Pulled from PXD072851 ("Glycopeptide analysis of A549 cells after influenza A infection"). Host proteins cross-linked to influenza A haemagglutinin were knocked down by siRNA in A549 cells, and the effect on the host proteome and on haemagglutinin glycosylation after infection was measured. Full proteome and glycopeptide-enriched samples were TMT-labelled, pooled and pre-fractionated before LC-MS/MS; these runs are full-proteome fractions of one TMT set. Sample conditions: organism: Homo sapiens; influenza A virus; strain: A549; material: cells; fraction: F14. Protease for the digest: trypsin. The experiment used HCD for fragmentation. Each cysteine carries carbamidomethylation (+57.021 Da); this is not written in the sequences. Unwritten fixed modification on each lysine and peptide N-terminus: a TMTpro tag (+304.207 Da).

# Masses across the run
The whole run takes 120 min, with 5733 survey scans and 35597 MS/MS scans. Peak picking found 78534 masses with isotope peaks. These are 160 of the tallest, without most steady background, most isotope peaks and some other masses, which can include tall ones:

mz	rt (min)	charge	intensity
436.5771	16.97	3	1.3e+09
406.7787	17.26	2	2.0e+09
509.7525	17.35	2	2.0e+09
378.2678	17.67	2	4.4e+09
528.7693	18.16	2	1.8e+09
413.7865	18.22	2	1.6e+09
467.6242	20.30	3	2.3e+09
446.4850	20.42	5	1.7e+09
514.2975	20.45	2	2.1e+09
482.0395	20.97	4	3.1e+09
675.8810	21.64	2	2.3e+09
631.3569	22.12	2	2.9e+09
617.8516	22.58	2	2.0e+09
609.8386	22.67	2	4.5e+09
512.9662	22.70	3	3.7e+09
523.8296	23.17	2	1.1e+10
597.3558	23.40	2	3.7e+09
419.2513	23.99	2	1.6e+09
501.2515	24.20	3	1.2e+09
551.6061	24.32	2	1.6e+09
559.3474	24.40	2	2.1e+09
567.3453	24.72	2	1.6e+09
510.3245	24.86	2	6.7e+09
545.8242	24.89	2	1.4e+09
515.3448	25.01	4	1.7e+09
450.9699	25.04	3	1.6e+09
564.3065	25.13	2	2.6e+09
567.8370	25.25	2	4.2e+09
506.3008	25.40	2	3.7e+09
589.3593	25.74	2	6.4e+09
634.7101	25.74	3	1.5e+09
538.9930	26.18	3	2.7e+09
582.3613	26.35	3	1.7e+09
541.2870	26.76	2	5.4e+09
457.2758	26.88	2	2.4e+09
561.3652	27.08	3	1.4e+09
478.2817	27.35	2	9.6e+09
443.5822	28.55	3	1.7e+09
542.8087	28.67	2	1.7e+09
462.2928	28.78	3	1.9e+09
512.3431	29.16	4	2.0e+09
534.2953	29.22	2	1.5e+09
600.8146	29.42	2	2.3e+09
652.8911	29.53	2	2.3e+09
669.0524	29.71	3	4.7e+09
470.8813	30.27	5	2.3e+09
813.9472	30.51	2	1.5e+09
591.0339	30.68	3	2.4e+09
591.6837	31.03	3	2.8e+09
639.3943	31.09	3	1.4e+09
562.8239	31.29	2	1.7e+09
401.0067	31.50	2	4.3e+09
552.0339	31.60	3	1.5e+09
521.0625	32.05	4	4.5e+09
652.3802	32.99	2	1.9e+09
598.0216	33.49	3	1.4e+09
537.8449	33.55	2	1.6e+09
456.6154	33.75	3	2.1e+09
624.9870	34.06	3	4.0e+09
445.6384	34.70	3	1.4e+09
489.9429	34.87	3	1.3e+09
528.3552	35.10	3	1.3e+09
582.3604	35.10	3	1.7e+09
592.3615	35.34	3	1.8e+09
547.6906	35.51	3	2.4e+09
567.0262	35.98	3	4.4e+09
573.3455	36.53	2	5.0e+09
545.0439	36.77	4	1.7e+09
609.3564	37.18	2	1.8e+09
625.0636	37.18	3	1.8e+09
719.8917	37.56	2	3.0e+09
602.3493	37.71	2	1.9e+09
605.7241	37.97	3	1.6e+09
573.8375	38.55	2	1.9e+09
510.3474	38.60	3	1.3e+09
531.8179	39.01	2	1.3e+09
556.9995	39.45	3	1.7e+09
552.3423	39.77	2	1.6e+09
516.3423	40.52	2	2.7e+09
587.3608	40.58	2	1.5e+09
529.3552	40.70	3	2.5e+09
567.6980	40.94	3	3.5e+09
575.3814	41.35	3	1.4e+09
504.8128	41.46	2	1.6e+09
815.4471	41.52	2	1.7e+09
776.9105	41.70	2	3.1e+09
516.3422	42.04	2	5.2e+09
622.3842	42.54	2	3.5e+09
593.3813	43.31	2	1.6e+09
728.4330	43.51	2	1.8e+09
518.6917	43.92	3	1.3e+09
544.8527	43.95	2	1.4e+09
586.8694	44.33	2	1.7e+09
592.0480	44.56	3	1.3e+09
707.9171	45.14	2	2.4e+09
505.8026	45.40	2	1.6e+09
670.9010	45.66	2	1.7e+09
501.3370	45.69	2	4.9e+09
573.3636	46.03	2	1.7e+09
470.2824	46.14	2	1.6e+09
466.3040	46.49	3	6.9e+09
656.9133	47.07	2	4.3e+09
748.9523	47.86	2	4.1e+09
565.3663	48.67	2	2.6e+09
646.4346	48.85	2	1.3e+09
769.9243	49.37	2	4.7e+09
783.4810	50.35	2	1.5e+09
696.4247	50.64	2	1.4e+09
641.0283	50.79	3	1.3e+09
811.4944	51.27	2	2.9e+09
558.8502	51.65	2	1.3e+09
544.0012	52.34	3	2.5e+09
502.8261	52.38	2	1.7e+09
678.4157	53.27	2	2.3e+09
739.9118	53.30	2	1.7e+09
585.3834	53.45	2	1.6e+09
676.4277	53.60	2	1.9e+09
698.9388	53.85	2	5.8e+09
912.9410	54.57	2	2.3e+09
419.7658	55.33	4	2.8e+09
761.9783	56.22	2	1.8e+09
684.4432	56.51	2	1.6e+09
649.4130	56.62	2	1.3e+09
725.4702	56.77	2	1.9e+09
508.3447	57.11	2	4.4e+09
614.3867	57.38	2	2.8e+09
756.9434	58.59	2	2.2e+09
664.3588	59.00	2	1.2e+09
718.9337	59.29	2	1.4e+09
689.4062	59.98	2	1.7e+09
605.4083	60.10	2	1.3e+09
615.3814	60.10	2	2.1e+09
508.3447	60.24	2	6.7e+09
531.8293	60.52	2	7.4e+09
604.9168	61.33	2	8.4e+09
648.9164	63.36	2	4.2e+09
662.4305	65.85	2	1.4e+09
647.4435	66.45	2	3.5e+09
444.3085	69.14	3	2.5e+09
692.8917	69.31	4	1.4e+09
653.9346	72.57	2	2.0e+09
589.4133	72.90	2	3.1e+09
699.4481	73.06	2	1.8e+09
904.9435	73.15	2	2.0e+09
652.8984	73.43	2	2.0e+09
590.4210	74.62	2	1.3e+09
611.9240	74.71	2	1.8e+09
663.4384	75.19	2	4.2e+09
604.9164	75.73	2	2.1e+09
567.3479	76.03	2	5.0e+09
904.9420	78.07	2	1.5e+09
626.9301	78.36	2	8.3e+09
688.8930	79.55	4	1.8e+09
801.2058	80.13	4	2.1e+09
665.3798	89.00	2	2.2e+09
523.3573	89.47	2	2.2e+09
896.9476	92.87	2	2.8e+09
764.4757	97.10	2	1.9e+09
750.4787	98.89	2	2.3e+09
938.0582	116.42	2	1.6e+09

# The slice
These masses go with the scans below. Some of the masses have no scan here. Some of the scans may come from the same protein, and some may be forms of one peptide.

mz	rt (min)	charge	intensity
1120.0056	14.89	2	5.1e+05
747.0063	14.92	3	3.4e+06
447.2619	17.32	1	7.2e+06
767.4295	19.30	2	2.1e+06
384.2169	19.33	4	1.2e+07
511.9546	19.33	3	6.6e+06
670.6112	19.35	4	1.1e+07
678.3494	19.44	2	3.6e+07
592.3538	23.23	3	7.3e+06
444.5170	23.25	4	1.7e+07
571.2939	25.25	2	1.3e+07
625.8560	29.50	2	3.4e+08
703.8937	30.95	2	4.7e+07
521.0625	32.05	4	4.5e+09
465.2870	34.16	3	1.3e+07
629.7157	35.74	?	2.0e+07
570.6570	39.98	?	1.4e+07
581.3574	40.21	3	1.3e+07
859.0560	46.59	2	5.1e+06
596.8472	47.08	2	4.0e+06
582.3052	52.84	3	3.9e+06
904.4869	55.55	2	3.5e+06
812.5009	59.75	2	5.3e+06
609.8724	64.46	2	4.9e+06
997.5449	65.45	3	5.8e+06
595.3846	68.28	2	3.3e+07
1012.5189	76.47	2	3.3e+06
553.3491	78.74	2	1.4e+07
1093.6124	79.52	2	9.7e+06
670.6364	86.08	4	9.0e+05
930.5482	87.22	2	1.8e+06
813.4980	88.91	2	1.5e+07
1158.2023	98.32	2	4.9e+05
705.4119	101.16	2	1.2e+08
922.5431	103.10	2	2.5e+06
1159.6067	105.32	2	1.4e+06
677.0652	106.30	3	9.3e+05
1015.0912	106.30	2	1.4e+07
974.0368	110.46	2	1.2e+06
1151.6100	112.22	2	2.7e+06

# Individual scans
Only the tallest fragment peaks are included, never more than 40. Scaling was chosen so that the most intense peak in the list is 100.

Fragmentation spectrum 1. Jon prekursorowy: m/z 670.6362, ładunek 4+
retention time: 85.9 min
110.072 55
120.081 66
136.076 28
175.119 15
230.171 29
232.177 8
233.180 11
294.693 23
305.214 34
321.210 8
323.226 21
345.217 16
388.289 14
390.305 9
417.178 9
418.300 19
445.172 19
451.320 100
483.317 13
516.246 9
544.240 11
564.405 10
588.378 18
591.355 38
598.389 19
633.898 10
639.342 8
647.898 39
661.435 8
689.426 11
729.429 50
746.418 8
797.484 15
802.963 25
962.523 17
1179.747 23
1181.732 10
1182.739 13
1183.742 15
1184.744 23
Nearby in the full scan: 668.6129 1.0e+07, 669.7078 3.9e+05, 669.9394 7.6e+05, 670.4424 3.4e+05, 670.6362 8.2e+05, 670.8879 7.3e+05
Possible identities:
1. LKDSELYFLGTDTHK 99%
Matched peaks:
110.072  imm(H)
120.081  imm(F)
136.076  imm(Y)
294.693  y2^2
305.214  tag ion
345.217  y3^2
390.305  a1
418.300  b1
451.320  y1
483.317  b3^2
588.378  y2
591.355  b5^2
647.898  b6^2
689.426  y3
729.429  b7^2
802.963  b8^2
962.523  y6

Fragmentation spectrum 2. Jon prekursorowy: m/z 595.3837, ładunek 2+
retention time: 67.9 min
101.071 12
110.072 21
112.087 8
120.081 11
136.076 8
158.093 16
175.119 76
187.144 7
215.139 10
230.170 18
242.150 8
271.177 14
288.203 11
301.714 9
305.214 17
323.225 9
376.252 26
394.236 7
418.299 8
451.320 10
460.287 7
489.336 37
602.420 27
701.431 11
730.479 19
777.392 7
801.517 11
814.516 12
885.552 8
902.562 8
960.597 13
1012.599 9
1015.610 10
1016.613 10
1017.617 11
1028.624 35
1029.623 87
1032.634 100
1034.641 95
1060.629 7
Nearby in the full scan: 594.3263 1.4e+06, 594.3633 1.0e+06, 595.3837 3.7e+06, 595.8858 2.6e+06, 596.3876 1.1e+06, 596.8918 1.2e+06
Possible identities:
1. AILQATLR 99%
Matched peaks:
101.071  imm(Q)
112.087  imm(R-17)
158.093  y1-17
175.119  y1
271.177  y2-17
288.203  y2
305.214  tag ion
376.252  b1
460.287  y4
489.336  b2
602.420  b3
701.431  y6
730.479  b4
801.517  b5
814.516  y7
902.562  b6

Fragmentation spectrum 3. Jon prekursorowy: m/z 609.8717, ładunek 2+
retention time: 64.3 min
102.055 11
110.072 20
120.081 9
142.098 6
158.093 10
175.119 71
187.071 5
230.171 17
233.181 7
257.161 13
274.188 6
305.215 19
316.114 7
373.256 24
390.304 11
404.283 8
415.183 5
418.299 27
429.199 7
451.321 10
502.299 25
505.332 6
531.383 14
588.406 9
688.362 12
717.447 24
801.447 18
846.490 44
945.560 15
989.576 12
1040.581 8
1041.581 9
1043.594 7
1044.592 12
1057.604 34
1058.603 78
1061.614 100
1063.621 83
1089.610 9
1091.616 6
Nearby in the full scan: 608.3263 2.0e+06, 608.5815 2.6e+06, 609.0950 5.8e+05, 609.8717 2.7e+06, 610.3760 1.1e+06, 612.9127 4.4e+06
Possible identities:
1. LLGEEVVR 99%
Matched peaks:
102.055  imm(E)
158.093  y1-17
175.119  y1
257.161  y2-17
274.188  y2
305.215  tag ion
316.114  internal GEE
373.256  y3
390.304  a1
415.183  internal GEEV
418.299  b1
429.199  internal LGEE
502.299  y4
531.383  b2
588.406  b3
688.362  y6
717.447  b4
801.447  y7
846.490  b5
945.560  b6

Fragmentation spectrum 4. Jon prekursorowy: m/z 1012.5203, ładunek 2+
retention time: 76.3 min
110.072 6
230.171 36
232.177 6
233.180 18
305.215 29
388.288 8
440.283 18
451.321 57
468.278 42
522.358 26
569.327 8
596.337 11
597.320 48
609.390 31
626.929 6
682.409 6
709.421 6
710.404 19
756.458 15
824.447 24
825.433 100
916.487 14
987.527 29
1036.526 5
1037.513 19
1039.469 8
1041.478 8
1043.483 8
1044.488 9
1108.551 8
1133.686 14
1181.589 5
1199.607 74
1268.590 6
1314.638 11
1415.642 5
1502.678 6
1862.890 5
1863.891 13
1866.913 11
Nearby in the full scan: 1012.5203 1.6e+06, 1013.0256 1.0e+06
Possible identities:
1. YQ(+0.98)IDPDACFSAK 99%
Matched peaks:
305.215  tag ion
440.283  a1
451.321  y1
468.278  b1
522.358  y2
569.327  a2
597.320  b2
609.390  y3
682.409  a3
710.404  b3
756.458  y4
825.433  b4
916.487  y5
987.527  y6
1037.513  b6
1108.551  b7
1181.589  y8-18
1199.607  y8
1268.590  b8
1314.638  y9
1415.642  b9
1502.678  b10

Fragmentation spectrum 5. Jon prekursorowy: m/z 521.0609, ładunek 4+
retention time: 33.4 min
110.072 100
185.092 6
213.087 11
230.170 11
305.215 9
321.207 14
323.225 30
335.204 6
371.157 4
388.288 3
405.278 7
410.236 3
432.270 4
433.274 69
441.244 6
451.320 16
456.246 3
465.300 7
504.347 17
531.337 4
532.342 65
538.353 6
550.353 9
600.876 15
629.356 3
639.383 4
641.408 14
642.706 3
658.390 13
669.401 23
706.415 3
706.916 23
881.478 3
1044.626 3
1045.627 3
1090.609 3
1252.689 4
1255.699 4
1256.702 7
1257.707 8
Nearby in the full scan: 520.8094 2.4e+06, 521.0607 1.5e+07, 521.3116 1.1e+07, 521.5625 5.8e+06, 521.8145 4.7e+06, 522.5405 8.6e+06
Possible identities: unidentified

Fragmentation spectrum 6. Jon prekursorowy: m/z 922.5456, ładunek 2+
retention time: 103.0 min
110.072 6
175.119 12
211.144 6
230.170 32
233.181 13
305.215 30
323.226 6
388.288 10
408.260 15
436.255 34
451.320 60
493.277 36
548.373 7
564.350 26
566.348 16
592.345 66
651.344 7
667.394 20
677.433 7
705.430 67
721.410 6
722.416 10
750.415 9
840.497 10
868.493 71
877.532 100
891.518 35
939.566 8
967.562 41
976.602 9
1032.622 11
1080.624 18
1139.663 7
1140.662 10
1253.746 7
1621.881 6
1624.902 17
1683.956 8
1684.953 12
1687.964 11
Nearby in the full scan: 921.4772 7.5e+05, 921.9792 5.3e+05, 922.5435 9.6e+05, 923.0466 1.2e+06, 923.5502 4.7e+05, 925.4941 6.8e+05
Possible identities:
1. MGVIYVPLTDK 99%
Matched peaks:
211.144  internal PL
305.215  tag ion
408.260  a1
436.255  b1
451.320  y1
493.277  b2
564.350  a3
566.348  y2
592.345  b3
667.394  y3
677.433  a4
705.430  b4
840.497  a5
868.493  b5
877.532  y5
939.566  a6
967.562  b6
976.602  y6
1139.663  y7
1140.662  y7 isotope

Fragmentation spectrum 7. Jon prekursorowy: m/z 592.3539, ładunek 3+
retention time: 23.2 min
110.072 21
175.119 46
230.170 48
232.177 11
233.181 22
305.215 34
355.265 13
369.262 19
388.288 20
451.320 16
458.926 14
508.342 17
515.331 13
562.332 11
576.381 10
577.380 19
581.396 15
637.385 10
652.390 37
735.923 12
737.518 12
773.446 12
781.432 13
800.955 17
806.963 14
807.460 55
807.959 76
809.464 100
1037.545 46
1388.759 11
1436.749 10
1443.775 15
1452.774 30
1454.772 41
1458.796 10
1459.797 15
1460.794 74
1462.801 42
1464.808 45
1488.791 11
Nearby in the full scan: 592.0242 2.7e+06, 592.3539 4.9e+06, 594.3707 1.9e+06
Possible identities:
1. GAKEEHGGLIR 90%
Matched peaks:
110.072  imm(H)
175.119  y1
305.215  tag ion
515.331  y5
562.332  b5^2
652.390  y6
781.432  y7

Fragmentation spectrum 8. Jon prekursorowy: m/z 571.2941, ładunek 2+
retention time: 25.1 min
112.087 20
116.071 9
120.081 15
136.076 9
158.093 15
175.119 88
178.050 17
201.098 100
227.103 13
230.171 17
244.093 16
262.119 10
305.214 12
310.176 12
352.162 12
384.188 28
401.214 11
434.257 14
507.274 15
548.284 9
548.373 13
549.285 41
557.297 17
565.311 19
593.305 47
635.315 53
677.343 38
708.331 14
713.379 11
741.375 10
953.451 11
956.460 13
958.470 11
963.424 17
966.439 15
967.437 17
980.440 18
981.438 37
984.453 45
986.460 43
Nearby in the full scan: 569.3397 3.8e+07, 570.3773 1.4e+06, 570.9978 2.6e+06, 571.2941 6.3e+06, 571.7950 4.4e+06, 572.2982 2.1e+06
Possible identities:
1. SDSFPER 95%
Matched peaks:
112.087  imm(R-17)
120.081  imm(F)
158.093  y1-17
175.119  y1
305.214  tag ion
384.188  y3-17
401.214  y3
507.274  b2
548.284  y4
635.315  y5
713.379  a4
741.375  b4

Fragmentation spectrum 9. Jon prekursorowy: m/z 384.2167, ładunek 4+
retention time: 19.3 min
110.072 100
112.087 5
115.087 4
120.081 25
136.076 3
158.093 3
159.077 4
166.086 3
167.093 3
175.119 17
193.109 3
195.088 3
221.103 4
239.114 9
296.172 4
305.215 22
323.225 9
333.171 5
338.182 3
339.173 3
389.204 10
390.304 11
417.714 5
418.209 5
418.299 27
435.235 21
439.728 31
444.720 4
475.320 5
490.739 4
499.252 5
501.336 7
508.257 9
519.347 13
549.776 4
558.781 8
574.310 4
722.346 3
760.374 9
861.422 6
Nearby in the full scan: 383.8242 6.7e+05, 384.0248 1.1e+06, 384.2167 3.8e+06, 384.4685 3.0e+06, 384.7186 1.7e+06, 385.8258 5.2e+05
Possible identities:
1. LTHTGERPYR 99%
Matched peaks:
110.072  imm(H)
112.087  imm(R-17)
136.076  imm(Y)
158.093  y1-17
159.077  internal TG
175.119  y1
221.103  internal TH-18
239.114  internal TH
296.172  y4^2
305.215  tag ion
338.182  y2
339.173  y8^3
389.204  y6^2
390.304  a1
418.209  y3-17
418.299  b1
435.235  y3
439.728  y7^2
499.252  y8-18^2
501.336  b2-18
508.257  y8^2
519.347  b2
549.776  y9-18^2
558.781  y9^2
574.310  y4-17
760.374  y6-17
861.422  y7-17

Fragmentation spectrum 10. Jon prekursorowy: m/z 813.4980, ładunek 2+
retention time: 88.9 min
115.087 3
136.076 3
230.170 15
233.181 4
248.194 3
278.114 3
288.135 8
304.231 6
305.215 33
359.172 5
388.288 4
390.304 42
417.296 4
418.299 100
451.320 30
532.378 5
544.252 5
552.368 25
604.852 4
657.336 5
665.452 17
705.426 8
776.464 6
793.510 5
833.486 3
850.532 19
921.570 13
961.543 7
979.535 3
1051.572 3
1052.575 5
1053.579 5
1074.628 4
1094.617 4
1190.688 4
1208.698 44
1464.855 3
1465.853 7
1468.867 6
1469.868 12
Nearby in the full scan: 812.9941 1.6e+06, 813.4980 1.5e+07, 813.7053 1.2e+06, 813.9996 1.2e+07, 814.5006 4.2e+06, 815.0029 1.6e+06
Possible identities:
1. LPW(+3.99)AGQLTK 90%
Matched peaks:
288.135  internal PW(+3.99)
305.215  tag ion
359.172  internal PW(+3.99)A
390.304  a1
418.299  b1
451.320  y1
544.252  internal PW(+3.99)AGQ
552.368  y2
604.852  y8^2
657.336  internal PW(+3.99)AGQL
665.452  y3
705.426  b3
776.464  b4
793.510  y4
833.486  b5
850.532  y5
921.570  y6
961.543  b6
1074.628  b7
1094.617  y7-17
1190.688  y8-18
1208.698  y8

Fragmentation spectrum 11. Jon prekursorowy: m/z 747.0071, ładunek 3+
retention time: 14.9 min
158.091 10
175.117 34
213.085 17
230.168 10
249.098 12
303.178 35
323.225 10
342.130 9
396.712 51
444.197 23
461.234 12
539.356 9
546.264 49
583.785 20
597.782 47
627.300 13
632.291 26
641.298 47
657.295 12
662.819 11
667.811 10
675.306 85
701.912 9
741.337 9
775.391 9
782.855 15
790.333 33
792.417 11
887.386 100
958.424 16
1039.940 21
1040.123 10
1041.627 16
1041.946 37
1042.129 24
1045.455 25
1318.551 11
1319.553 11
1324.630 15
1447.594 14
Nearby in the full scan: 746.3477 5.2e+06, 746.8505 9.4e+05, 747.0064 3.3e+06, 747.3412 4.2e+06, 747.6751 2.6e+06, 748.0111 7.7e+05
Possible identities:
1. RESDESGESAPDEGGEGAR 99%
Matched peaks:
158.091  y1-17
175.117  y1
213.085  internal PD
303.178  y3
342.130  internal PDE
396.712  b4^2
444.197  y9^2
461.234  b5^2
546.264  y6
597.782  b8^2
632.291  b9-18^2
641.298  b9^2
657.295  y7-18
667.811  b10-18^2
675.306  y7
741.337  prec-17^3
775.391  b4-17
782.855  b12^2
790.333  y8
792.417  b4
887.386  y9
958.424  y10
1045.455  y11
1318.551  y14
1319.553  y14 isotope
1447.594  y15

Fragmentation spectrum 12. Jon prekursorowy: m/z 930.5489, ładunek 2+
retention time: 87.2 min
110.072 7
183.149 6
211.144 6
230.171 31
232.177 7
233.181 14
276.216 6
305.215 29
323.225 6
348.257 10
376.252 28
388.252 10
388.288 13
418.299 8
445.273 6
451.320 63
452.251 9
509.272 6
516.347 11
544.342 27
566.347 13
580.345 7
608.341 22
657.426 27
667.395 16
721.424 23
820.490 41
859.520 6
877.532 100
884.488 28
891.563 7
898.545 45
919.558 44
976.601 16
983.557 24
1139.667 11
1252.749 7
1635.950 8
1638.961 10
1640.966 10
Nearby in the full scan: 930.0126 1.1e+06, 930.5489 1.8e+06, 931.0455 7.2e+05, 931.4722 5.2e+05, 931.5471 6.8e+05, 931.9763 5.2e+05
Against scan 6, this peptide measures about 16.01 Da heavier. The peaks in common include that scan's y1, y2, y3, y5, y6 and y7. Shifted by that mass: that scan's b1 to 452.251, b2 to 509.272, b3 to 608.341, b4 to 721.424, b5 to 884.488.
Possible identities:
1. M(+15.99)GVIYVPLTDK 99%
Matched peaks:
183.149  internal PL-28
211.144  internal PL
305.215  tag ion
445.273  b2-64
451.320  y1
452.251  b1
509.272  b2
544.342  b3-64
566.347  y2
580.345  a3
608.341  b3
657.426  b4-64
667.395  y3
721.424  b4
820.490  b5-64
859.520  y5-18
877.532  y5
884.488  b5
898.545  prec-64^2
919.558  b6-64
976.601  y6
983.557  b6
1139.667  y7
1252.749  y8

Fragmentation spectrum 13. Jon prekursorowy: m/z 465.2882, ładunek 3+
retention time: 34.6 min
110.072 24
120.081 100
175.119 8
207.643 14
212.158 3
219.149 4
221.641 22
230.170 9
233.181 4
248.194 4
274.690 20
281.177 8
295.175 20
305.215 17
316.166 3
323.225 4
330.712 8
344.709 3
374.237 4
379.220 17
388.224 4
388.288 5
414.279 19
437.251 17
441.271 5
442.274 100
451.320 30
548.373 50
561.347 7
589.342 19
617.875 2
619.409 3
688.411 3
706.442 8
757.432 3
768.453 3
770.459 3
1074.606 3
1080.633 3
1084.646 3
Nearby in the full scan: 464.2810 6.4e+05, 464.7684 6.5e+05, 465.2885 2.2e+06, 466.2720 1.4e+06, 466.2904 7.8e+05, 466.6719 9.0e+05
Possible identities:
1. HFVSAPK 99%
Matched peaks:
110.072  imm(H)
120.081  imm(F)
221.641  b1^2
274.690  y2^2
295.175  b2^2
305.215  tag ion
344.709  b3^2
379.220  b4-18^2
388.224  b4^2
414.279  a1
442.274  b1
451.320  y1
548.373  y2
561.347  a2
589.342  b2
619.409  y3
688.411  b3
706.442  y4
757.432  b4-18

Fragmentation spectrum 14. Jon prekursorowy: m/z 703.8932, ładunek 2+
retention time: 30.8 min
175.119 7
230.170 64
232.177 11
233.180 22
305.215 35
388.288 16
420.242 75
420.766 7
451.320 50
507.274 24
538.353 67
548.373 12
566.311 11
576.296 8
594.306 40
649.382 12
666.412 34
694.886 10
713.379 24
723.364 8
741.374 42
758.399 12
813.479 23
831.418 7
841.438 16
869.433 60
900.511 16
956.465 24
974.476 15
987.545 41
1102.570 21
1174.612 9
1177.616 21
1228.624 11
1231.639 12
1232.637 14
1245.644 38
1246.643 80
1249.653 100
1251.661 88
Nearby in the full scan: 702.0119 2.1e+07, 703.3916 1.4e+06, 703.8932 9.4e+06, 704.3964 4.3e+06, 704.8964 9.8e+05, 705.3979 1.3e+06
Possible identities:
1. DSSFQSK 99%
Matched peaks:
305.215  tag ion
420.242  b1
451.320  y1
507.274  b2
538.353  y2
566.311  a3
576.296  b3-18
594.306  b3
649.382  y3-17
666.412  y3
694.886  prec-18^2
713.379  a4
723.364  b4-18
741.374  b4
813.479  y4
841.438  a5
869.433  b5
900.511  y5
956.465  b6
987.545  y6

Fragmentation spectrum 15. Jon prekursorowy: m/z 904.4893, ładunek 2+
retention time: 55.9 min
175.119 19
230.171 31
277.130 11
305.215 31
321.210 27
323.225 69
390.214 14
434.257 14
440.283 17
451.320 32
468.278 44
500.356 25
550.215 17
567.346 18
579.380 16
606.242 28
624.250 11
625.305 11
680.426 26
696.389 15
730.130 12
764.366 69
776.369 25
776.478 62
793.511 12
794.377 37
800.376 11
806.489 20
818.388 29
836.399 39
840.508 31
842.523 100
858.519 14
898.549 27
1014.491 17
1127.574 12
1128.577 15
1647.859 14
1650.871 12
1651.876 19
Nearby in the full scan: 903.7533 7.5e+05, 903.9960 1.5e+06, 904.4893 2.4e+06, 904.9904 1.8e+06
Possible identities:
1. YVECSALTQK picked at isotope +1 90%
Matched peaks:
305.215  tag ion
440.283  a1
451.320  y1
468.278  b1
567.346  b2
579.380  y2
680.426  y3
696.389  b3
776.478  y4-17
793.511  y4
1014.491  b6
1127.574  b7
1128.577  b7 isotope

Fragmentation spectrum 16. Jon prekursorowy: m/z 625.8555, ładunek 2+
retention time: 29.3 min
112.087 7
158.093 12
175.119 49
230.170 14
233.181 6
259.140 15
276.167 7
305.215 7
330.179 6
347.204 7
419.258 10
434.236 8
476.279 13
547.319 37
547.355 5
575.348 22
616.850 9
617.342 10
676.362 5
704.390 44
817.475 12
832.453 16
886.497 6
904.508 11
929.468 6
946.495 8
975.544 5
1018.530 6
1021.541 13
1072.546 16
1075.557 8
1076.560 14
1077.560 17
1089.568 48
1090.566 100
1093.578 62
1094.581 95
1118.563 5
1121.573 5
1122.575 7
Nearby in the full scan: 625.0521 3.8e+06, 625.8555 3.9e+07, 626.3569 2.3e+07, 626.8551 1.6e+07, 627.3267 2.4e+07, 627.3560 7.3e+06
Possible identities:
1. NGVELSATR 99%
Matched peaks:
112.087  imm(R-17)
158.093  y1-17
175.119  y1
259.140  y2-17
276.167  y2
305.215  tag ion
330.179  y3-17
347.204  y3
419.258  b1
434.236  y4
476.279  b2
547.319  y5
547.355  a3
575.348  b3
616.850  prec-18^2
617.342  prec-17^2
676.362  y6
704.390  b4
817.475  b5
832.453  y8
886.497  b6-18
904.508  b6
975.544  b7

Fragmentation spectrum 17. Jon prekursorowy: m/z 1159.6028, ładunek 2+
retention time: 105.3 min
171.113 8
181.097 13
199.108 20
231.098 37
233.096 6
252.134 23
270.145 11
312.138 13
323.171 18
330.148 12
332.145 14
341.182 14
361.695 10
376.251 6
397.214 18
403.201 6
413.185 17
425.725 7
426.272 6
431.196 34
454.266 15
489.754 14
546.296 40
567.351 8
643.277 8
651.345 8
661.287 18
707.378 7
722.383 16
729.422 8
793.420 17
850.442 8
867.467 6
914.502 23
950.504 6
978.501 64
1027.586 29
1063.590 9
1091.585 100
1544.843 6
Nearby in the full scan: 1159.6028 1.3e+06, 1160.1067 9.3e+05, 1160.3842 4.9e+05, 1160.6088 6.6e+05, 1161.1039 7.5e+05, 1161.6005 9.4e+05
Possible identities:
1. AM(+15.99)QAAGQIPATALLPTMTPD 99%
Matched peaks:
171.113  internal PT-28
181.097  internal PT-18
199.108  internal PT
231.098  y2
233.096  internal TM
252.134  internal PAT-18
270.145  internal PAT
312.138  internal PTM-18
330.148  internal PTM
332.145  y3
341.182  internal PATA
376.251  b1
431.196  internal PTMT
454.266  internal PATAL
567.351  internal PATALL
643.277  y6-18
651.345  b3
661.287  y6
722.383  b4
729.422  b5-64
793.420  b5
850.442  b6
914.502  b7-64
950.504  a7
978.501  b7
1027.586  b8-64
1063.590  a8
1091.585  b8
1544.843  b13

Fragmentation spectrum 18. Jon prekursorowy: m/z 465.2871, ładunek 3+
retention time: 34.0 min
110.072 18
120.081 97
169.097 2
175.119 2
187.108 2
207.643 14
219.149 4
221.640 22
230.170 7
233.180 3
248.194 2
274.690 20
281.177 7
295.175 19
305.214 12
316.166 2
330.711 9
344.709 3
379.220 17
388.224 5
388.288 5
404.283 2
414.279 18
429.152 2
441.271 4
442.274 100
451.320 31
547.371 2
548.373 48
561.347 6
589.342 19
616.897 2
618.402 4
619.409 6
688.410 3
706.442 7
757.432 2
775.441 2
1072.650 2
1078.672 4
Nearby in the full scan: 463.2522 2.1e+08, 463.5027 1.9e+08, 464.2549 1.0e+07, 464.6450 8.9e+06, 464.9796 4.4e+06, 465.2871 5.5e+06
The same precursor as scan 13. Shared peaks include that scan's b3, b3^2, b4^2, y1, y2, y2^2, y3 and y4.
Possible identities:
1. HFVSAPK 98%
Matched peaks:
110.072  imm(H)
120.081  imm(F)
169.097  internal AP
187.108  internal VS
221.640  b1^2
274.690  y2^2
295.175  b2^2
305.214  tag ion
344.709  b3^2
379.220  b4-18^2
388.224  b4^2
414.279  a1
442.274  b1
451.320  y1
548.373  y2
561.347  a2
589.342  b2
619.409  y3
688.410  b3
706.442  y4
757.432  b4-18
775.441  b4

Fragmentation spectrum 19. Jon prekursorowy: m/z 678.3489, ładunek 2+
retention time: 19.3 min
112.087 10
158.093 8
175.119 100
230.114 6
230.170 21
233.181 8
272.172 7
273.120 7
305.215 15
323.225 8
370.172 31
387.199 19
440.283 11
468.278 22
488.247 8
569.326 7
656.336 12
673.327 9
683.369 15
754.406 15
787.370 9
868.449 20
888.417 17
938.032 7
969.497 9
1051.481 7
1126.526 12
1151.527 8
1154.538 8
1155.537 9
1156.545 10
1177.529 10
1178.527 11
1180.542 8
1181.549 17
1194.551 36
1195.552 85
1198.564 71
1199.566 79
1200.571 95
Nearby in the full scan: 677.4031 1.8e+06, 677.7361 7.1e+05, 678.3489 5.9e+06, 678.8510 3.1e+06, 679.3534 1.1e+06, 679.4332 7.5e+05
Possible identities:
1. YTNANTPDR 99%
Matched peaks:
112.087  imm(R-17)
158.093  y1-17
175.119  y1
273.120  y2-17
305.215  tag ion
370.172  y3-17
387.199  y3
440.283  a1
468.278  b1
488.247  y4
569.326  b2
673.327  y6
683.369  b3
754.406  b4
787.370  y7
868.449  b5
888.417  y8
969.497  b6

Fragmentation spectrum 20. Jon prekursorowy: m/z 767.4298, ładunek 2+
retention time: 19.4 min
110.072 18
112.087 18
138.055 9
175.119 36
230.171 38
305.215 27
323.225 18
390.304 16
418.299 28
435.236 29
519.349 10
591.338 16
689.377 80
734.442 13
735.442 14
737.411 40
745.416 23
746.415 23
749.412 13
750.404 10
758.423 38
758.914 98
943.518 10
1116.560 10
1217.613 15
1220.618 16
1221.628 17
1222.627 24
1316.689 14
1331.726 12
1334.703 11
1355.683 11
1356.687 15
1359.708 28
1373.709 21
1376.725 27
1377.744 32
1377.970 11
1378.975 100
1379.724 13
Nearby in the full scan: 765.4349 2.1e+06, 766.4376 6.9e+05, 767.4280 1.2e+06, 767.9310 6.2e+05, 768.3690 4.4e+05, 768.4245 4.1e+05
Same neutral mass as scan 9, at another charge and at about the same time. Recurring here: that scan's b1, b2, y1 and y3.
Possible identities:
1. LTHTGERPYR 98%
Matched peaks:
110.072  imm(H)
112.087  imm(R-17)
175.119  y1
305.215  tag ion
390.304  a1
418.299  b1
435.236  y3
519.349  b2
591.338  y4
758.423  prec-18^2
758.914  prec-17^2
943.518  b6
1116.560  y9

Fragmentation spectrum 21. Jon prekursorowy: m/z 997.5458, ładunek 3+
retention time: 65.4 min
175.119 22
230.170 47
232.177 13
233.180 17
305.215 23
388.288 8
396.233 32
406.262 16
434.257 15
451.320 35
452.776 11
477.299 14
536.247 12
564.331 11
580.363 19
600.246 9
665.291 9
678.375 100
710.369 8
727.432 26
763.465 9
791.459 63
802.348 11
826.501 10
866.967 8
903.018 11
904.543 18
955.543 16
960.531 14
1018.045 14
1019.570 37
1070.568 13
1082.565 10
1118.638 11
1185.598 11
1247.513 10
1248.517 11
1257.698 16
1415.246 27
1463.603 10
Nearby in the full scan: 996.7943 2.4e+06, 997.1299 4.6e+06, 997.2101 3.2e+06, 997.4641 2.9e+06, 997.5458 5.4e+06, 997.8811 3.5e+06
Possible identities:
1. EFEKDKDDDEVFEK picked at isotope +1 99%
Matched peaks:
305.215  tag ion
406.262  a1
434.257  b1
451.320  y1
580.363  y2
710.369  b3
727.432  y3
826.501  y4
866.967  y9^2
903.018  b7^2
955.543  y5
960.531  b8^2
1018.045  b9^2
1070.568  y6
1082.565  b10^2
1185.598  y7
1257.698  b5

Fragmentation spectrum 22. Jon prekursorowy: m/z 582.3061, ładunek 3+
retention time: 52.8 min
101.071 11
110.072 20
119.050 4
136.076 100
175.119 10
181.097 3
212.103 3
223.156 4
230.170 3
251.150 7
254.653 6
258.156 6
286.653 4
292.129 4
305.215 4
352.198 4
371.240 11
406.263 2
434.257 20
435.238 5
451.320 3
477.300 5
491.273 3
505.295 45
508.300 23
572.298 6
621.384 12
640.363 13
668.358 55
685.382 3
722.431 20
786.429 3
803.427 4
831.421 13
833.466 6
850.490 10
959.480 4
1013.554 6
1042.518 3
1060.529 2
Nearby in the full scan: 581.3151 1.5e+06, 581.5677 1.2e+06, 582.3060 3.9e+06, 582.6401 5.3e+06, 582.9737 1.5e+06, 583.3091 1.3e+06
Possible identities:
1. EAYYQTLHLM(+15.99)R 99%
Matched peaks:
101.071  imm(Q)
110.072  imm(H)
136.076  imm(Y)
175.119  y1
223.156  internal LH-28
251.150  internal LH
254.653  y4-64^2
258.156  y2-64
286.653  y4^2
292.129  internal YQ
305.215  tag ion
352.198  internal TLH
371.240  y3-64
406.263  a1
434.257  b1
435.238  y3
477.300  a2
505.295  b2
508.300  y4-64
572.298  y4
621.384  y5-64
640.363  a3
668.358  b3
685.382  y5
722.431  y6-64
786.429  y6
803.427  a4
831.421  b4
850.490  y7-64
959.480  b5
1013.554  y8-64
1042.518  b6-18
1060.529  b6

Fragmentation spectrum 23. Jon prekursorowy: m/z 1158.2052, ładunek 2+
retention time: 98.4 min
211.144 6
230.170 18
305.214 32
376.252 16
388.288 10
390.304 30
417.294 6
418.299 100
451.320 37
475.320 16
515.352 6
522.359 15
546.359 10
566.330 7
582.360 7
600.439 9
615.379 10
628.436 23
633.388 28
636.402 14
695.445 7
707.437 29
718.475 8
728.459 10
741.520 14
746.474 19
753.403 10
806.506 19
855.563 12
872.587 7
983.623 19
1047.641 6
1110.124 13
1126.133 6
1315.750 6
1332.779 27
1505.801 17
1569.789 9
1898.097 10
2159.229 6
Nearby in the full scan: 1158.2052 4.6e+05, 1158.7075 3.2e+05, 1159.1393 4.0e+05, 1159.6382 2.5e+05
Possible identities:
1. LPILNQPSTQIVANAK 99%
Matched peaks:
211.144  internal PI
305.214  tag ion
390.304  a1
418.299  b1
451.320  y1
515.352  b2
522.359  y2
566.330  internal PILNQ
600.439  a3
628.436  b3
636.402  y3
707.437  y4
741.520  b4
806.506  y5
855.563  b5
983.623  b6
1047.641  y7
1315.750  y10-17
1332.779  y10
1898.097  y15

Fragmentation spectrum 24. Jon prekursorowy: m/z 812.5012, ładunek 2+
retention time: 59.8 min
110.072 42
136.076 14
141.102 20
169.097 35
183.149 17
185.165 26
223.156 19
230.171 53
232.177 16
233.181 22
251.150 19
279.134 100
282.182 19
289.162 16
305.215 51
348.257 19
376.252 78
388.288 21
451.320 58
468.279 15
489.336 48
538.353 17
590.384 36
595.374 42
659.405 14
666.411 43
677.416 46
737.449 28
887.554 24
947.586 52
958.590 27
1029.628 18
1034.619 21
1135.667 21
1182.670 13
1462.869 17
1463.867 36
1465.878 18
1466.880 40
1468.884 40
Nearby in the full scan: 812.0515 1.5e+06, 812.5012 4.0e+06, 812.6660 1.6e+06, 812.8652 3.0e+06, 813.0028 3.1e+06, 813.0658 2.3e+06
Possible identities:
1. AITSPLAAGSK 99%
Matched peaks:
282.182  internal PLA
305.215  tag ion
348.257  a1
376.252  b1
451.320  y1
489.336  b2
538.353  y2
590.384  b3
595.374  y3
659.405  b4-18
666.411  y4
677.416  b4
737.449  y5
887.554  b6
947.586  y7
958.590  b7
1029.628  b8
1034.619  y8
1135.667  y9

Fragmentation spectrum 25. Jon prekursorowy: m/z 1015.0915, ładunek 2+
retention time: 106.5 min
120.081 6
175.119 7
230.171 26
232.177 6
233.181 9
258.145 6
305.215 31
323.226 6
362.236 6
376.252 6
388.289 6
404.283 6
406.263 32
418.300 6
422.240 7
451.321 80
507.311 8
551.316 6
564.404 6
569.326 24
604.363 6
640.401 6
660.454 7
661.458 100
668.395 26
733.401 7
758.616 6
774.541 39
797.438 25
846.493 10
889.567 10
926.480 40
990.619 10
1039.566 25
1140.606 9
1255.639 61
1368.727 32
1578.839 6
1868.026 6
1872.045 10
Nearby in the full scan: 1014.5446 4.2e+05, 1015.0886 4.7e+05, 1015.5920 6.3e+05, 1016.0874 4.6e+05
Possible identities:
1. TYVEEITDLPIK 99%
Matched peaks:
305.215  tag ion
406.263  b1
451.321  y1
551.316  b2-18
564.404  y2
569.326  b2
640.401  a3
661.458  y3
668.395  b3
774.541  y4
797.438  b4
889.567  y5
926.480  b5
990.619  y6
1039.566  b6
1140.606  b7
1255.639  b8
1368.727  b9

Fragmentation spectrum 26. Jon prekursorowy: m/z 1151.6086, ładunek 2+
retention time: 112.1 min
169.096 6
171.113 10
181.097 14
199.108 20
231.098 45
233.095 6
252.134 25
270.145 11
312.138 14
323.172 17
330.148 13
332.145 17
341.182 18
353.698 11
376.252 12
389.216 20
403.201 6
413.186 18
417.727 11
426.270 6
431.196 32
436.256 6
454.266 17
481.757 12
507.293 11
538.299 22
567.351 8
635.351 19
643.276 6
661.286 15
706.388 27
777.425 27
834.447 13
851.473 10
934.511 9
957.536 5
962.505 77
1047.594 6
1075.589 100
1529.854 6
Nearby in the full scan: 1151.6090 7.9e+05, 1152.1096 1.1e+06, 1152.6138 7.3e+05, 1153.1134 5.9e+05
Relative to scan 17, this peptide measures about 15.99 Da lighter. Recurring here: scan 17's b1, y2, y3 and y6. Shifted by that mass: that scan's b3 to 635.351, b4 to 706.388, b5 to 777.425, b6 to 834.447, b7 to 962.505.
Possible identities:
1. AMQAAGQIPATALLPTMTPD 99%
Matched peaks:
169.096  internal PA
171.113  internal PT-28
181.097  internal PT-18
199.108  internal PT
231.098  y2
233.095  internal TM
252.134  internal PAT-18
270.145  internal PAT
312.138  internal PTM-18
330.148  internal PTM
332.145  y3
341.182  internal PATA
376.252  b1
431.196  internal PTMT
454.266  internal PATAL
507.293  b2
567.351  internal PATALL
635.351  b3
643.276  y6-18
661.286  y6
706.388  b4
777.425  b5
834.447  b6
934.511  a7
962.505  b7
1047.594  a8
1075.589  b8

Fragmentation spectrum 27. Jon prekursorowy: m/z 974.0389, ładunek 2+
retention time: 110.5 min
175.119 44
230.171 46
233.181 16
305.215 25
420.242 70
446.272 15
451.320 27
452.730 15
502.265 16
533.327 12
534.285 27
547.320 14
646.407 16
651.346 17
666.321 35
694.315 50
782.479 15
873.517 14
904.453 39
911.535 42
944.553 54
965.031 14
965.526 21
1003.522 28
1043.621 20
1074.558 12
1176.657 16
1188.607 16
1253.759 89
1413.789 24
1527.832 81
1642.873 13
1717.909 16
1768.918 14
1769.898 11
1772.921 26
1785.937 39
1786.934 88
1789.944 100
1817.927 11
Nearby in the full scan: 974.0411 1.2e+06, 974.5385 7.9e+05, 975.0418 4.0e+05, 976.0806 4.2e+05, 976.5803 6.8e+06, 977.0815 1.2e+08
Possible identities:
1. DNCPLVANLVTASLR 99%
Matched peaks:
175.119  y1
305.215  tag ion
420.242  b1
446.272  y4
534.285  b2
547.320  y5
666.321  a3
694.315  b3
873.517  y8
904.453  b5
944.553  y9
965.031  prec-18^2
965.526  prec-17^2
1003.522  b6
1043.621  y10
1074.558  b7
1188.607  b8
1253.759  y12
1413.789  y13
1527.832  y14

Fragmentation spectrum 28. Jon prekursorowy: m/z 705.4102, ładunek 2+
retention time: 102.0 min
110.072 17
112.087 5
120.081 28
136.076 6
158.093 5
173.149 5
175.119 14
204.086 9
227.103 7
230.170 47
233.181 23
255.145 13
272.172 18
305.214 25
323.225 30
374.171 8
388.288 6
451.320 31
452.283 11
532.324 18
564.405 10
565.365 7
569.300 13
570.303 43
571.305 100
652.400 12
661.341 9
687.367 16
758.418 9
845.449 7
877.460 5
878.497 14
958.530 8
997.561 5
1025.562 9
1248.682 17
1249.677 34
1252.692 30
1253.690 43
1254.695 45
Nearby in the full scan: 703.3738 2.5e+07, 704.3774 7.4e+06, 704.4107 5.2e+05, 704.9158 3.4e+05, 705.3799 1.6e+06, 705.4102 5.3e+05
Possible identities:
1. FLSPEFIPR 99%
Matched peaks:
112.087  imm(R-17)
120.081  imm(F)
158.093  y1-17
175.119  y1
255.145  y2-17
272.172  y2
305.214  tag ion
374.171  internal PEF
452.283  b1
532.324  y4
565.365  b2
652.400  b3
758.418  y6
845.449  y7
878.497  b5
958.530  y8
997.561  a6
1025.562  b6

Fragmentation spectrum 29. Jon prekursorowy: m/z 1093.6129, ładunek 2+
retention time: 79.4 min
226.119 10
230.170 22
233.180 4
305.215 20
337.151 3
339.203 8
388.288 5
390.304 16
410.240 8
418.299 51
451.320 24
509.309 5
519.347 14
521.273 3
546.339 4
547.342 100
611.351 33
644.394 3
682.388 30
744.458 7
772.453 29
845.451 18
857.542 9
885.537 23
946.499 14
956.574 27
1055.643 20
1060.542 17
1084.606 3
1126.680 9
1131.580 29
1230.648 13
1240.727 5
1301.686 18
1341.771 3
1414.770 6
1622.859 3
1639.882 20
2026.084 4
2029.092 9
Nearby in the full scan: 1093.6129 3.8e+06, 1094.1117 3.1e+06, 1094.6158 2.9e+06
Possible identities:
1. LEPQIAVANTYACK 99%
Matched peaks:
226.119  internal PQ
305.215  tag ion
339.203  internal PQI
390.304  a1
410.240  internal PQIA
418.299  b1
451.320  y1
509.309  internal PQIAV
519.347  a2
547.342  b2
611.351  y2
644.394  b3
682.388  y3
744.458  a4
772.453  b4
845.451  y4
857.542  a5
885.537  b5
946.499  y5
956.574  b6
1055.643  b7
1060.542  y6
1084.606  prec-18^2
1126.680  b8
1131.580  y7
1230.648  y8
1240.727  b9
1301.686  y9
1341.771  b10
1414.770  y10
1622.859  y12-17
1639.882  y12

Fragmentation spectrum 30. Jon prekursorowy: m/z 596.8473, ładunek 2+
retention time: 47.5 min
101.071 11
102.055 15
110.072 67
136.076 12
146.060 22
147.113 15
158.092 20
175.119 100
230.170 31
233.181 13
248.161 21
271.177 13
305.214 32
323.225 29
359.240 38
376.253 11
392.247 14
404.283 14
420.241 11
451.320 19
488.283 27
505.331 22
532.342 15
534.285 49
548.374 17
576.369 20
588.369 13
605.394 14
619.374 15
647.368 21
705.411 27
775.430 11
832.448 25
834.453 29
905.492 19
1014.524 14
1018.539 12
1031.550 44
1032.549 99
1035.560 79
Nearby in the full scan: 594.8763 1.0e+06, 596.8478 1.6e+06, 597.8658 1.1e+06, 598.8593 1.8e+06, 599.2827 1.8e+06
Possible identities:
1. SLAEEALR 99%
Matched peaks:
102.055  imm(E)
158.092  y1-17
175.119  y1
271.177  y2-17
305.214  tag ion
359.240  y3
392.247  b1
488.283  y4
505.331  b2
548.374  a3
576.369  b3
705.411  b4
834.453  b5
905.492  b6

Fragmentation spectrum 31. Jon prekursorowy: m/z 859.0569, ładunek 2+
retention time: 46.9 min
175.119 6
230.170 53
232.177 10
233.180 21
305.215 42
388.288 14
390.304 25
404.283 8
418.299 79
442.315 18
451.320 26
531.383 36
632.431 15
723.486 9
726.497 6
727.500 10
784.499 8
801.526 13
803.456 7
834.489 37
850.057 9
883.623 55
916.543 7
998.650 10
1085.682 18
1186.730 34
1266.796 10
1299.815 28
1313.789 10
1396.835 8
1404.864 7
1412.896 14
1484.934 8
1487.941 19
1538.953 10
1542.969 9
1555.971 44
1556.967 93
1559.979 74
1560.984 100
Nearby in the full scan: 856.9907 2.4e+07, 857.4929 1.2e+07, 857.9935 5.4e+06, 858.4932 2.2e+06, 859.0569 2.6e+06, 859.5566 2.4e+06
Possible identities:
1. LITSDKK 99%
Matched peaks:
305.215  tag ion
390.304  a1
418.299  b1
451.320  y1
531.383  b2
632.431  b3
834.489  b5
850.057  prec-18^2
883.623  y2
998.650  y3
1085.682  y4
1186.730  y5
1266.796  b6
1299.815  y6

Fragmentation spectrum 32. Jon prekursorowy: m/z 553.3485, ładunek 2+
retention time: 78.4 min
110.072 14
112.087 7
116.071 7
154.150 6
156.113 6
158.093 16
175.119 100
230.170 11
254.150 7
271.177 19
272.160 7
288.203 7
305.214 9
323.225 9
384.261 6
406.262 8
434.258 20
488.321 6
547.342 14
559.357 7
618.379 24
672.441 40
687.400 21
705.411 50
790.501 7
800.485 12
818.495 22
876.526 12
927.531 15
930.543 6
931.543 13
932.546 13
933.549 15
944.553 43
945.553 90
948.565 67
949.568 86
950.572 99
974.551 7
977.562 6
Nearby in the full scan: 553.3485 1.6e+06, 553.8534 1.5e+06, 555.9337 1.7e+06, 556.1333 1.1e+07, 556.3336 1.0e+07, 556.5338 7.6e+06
Possible identities:
1. ELASLLR 75%
2. EIASLIR 20%
These differ only by I and L, which have the same mass.
Matched peaks for the leading candidate:
112.087  imm(R-17)
158.093  y1-17
175.119  y1
254.150  internal LAS-18
271.177  y2-17
272.160  internal LAS
288.203  y2
305.214  tag ion
384.261  y3-17
406.262  a1
434.258  b1
488.321  y4
547.342  b2
559.357  y5
618.379  b3
672.441  y6
687.400  b4-18
705.411  b4
790.501  a5
800.485  b5-18
818.495  b5

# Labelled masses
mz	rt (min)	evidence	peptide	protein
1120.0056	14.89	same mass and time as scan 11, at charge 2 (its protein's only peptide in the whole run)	RESDESGESAPDEGGEGAR	ATG9A (rests on one peptide)
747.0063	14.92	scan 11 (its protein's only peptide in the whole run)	RESDESGESAPDEGGEGAR	ATG9A (rests on one peptide)
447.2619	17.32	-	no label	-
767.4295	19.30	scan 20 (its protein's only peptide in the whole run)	LTHTGERPYR	ZNF574 (rests on one peptide)
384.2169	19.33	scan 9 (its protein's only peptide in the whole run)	LTHTGERPYR	ZNF574 (rests on one peptide)
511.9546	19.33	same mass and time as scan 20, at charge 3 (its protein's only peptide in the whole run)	LTHTGERPYR	ZNF574 (rests on one peptide)
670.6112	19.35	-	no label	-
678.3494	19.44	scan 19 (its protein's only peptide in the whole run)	YTNANTPDR	Chymotrypsinogen A (P00766) of Bos taurus, a contaminant (rests on one peptide)
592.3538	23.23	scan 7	GAKEEHGGLIR	U2AF2
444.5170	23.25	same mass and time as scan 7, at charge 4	GAKEEHGGLIR	U2AF2
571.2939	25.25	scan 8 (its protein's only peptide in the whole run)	SDSFPER	NELFE (rests on one peptide)
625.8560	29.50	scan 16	NGVELSATR	NPTN
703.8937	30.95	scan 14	DSSFQSK	POLD1
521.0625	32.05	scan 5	no label	-
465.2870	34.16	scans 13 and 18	HFVSAPK	NPTN
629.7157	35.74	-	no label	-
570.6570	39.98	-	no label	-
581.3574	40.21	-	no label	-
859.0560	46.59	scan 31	LITSDKK	SUCLA2
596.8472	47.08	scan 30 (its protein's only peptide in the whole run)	SLAEEALR	FBXO45 (rests on one peptide)
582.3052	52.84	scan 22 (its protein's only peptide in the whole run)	EAYYQTLHLM(+15.99)R	RIOK3 (rests on one peptide)
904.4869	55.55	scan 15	YVECSALTQK picked at isotope +1	CDC42 (or a close relative)
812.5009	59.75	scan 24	AITSPLAAGSK	HMGXB4
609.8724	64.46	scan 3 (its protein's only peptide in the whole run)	LLGEEVVR	TELO2 (rests on one peptide)
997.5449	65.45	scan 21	EFEKDKDDDEVFEK picked at isotope +1	EIF4G1
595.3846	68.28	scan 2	AILQATLR	AIMP1
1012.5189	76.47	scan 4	YQ(+0.98)IDPDACFSAK	VDAC1
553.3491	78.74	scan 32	ELASLLR (I or L uncertain)	PBXIP1 (or a close relative)
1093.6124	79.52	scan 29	LEPQIAVANTYACK	PLIN2
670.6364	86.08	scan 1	LKDSELYFLGTDTHK	HMGXB4
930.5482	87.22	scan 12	M(+15.99)GVIYVPLTDK	PCMT1
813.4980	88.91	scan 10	LPW(+3.99)AGQLTK	PBXIP1
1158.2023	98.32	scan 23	LPILNQPSTQIVANAK	PLIN2
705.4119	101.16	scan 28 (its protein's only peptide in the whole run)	FLSPEFIPR	MRPL19 (rests on one peptide)
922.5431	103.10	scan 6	MGVIYVPLTDK	PCMT1
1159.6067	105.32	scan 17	AM(+15.99)QAAGQIPATALLPTMTPD	U2AF2
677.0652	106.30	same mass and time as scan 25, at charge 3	TYVEEITDLPIK	PSMD12
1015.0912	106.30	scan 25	TYVEEITDLPIK	PSMD12
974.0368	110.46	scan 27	DNCPLVANLVTASLR	POLD1
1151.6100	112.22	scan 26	AMQAAGQIPATALLPTMTPD	U2AF2

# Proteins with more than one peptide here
- Scans 1 and 24: 2 peptides of HMG domain-containing protein 4 (HMGXB4, Q9UGU5). These scans cover residues 59-73 and 115-125 of its 601 residues.
- Scans 7, 17 and 26: 2 peptides of Splicing factor U2AF 65 kDa subunit (U2AF2, P26368). These scans cover residues 68-78 and 109-128 of its 475 residues.
- Scans 10 and 32: 2 peptides of Pre-B-cell leukemia transcription factor-interacting protein 1 (PBXIP1, Q96AQ6). These scans cover residues 614-620 and 626-634 of its 731 residues. 1 of the peptides could also come from a close relative.
- Scans 13, 16 and 18: 2 peptides of Neuroplastin (NPTN, Q9Y639). These scans cover residues 187-195 and 221-227 of its 398 residues.
- Scans 14 and 27: 2 peptides of DNA polymerase delta catalytic subunit (POLD1, P28340). These scans cover residues 433-439 and 835-849 of its 1107 residues.
- Scans 23 and 29: 2 peptides of Perilipin-2 (PLIN2, Q99541). These scans cover residues 72-85 and 94-109 of its 437 residues.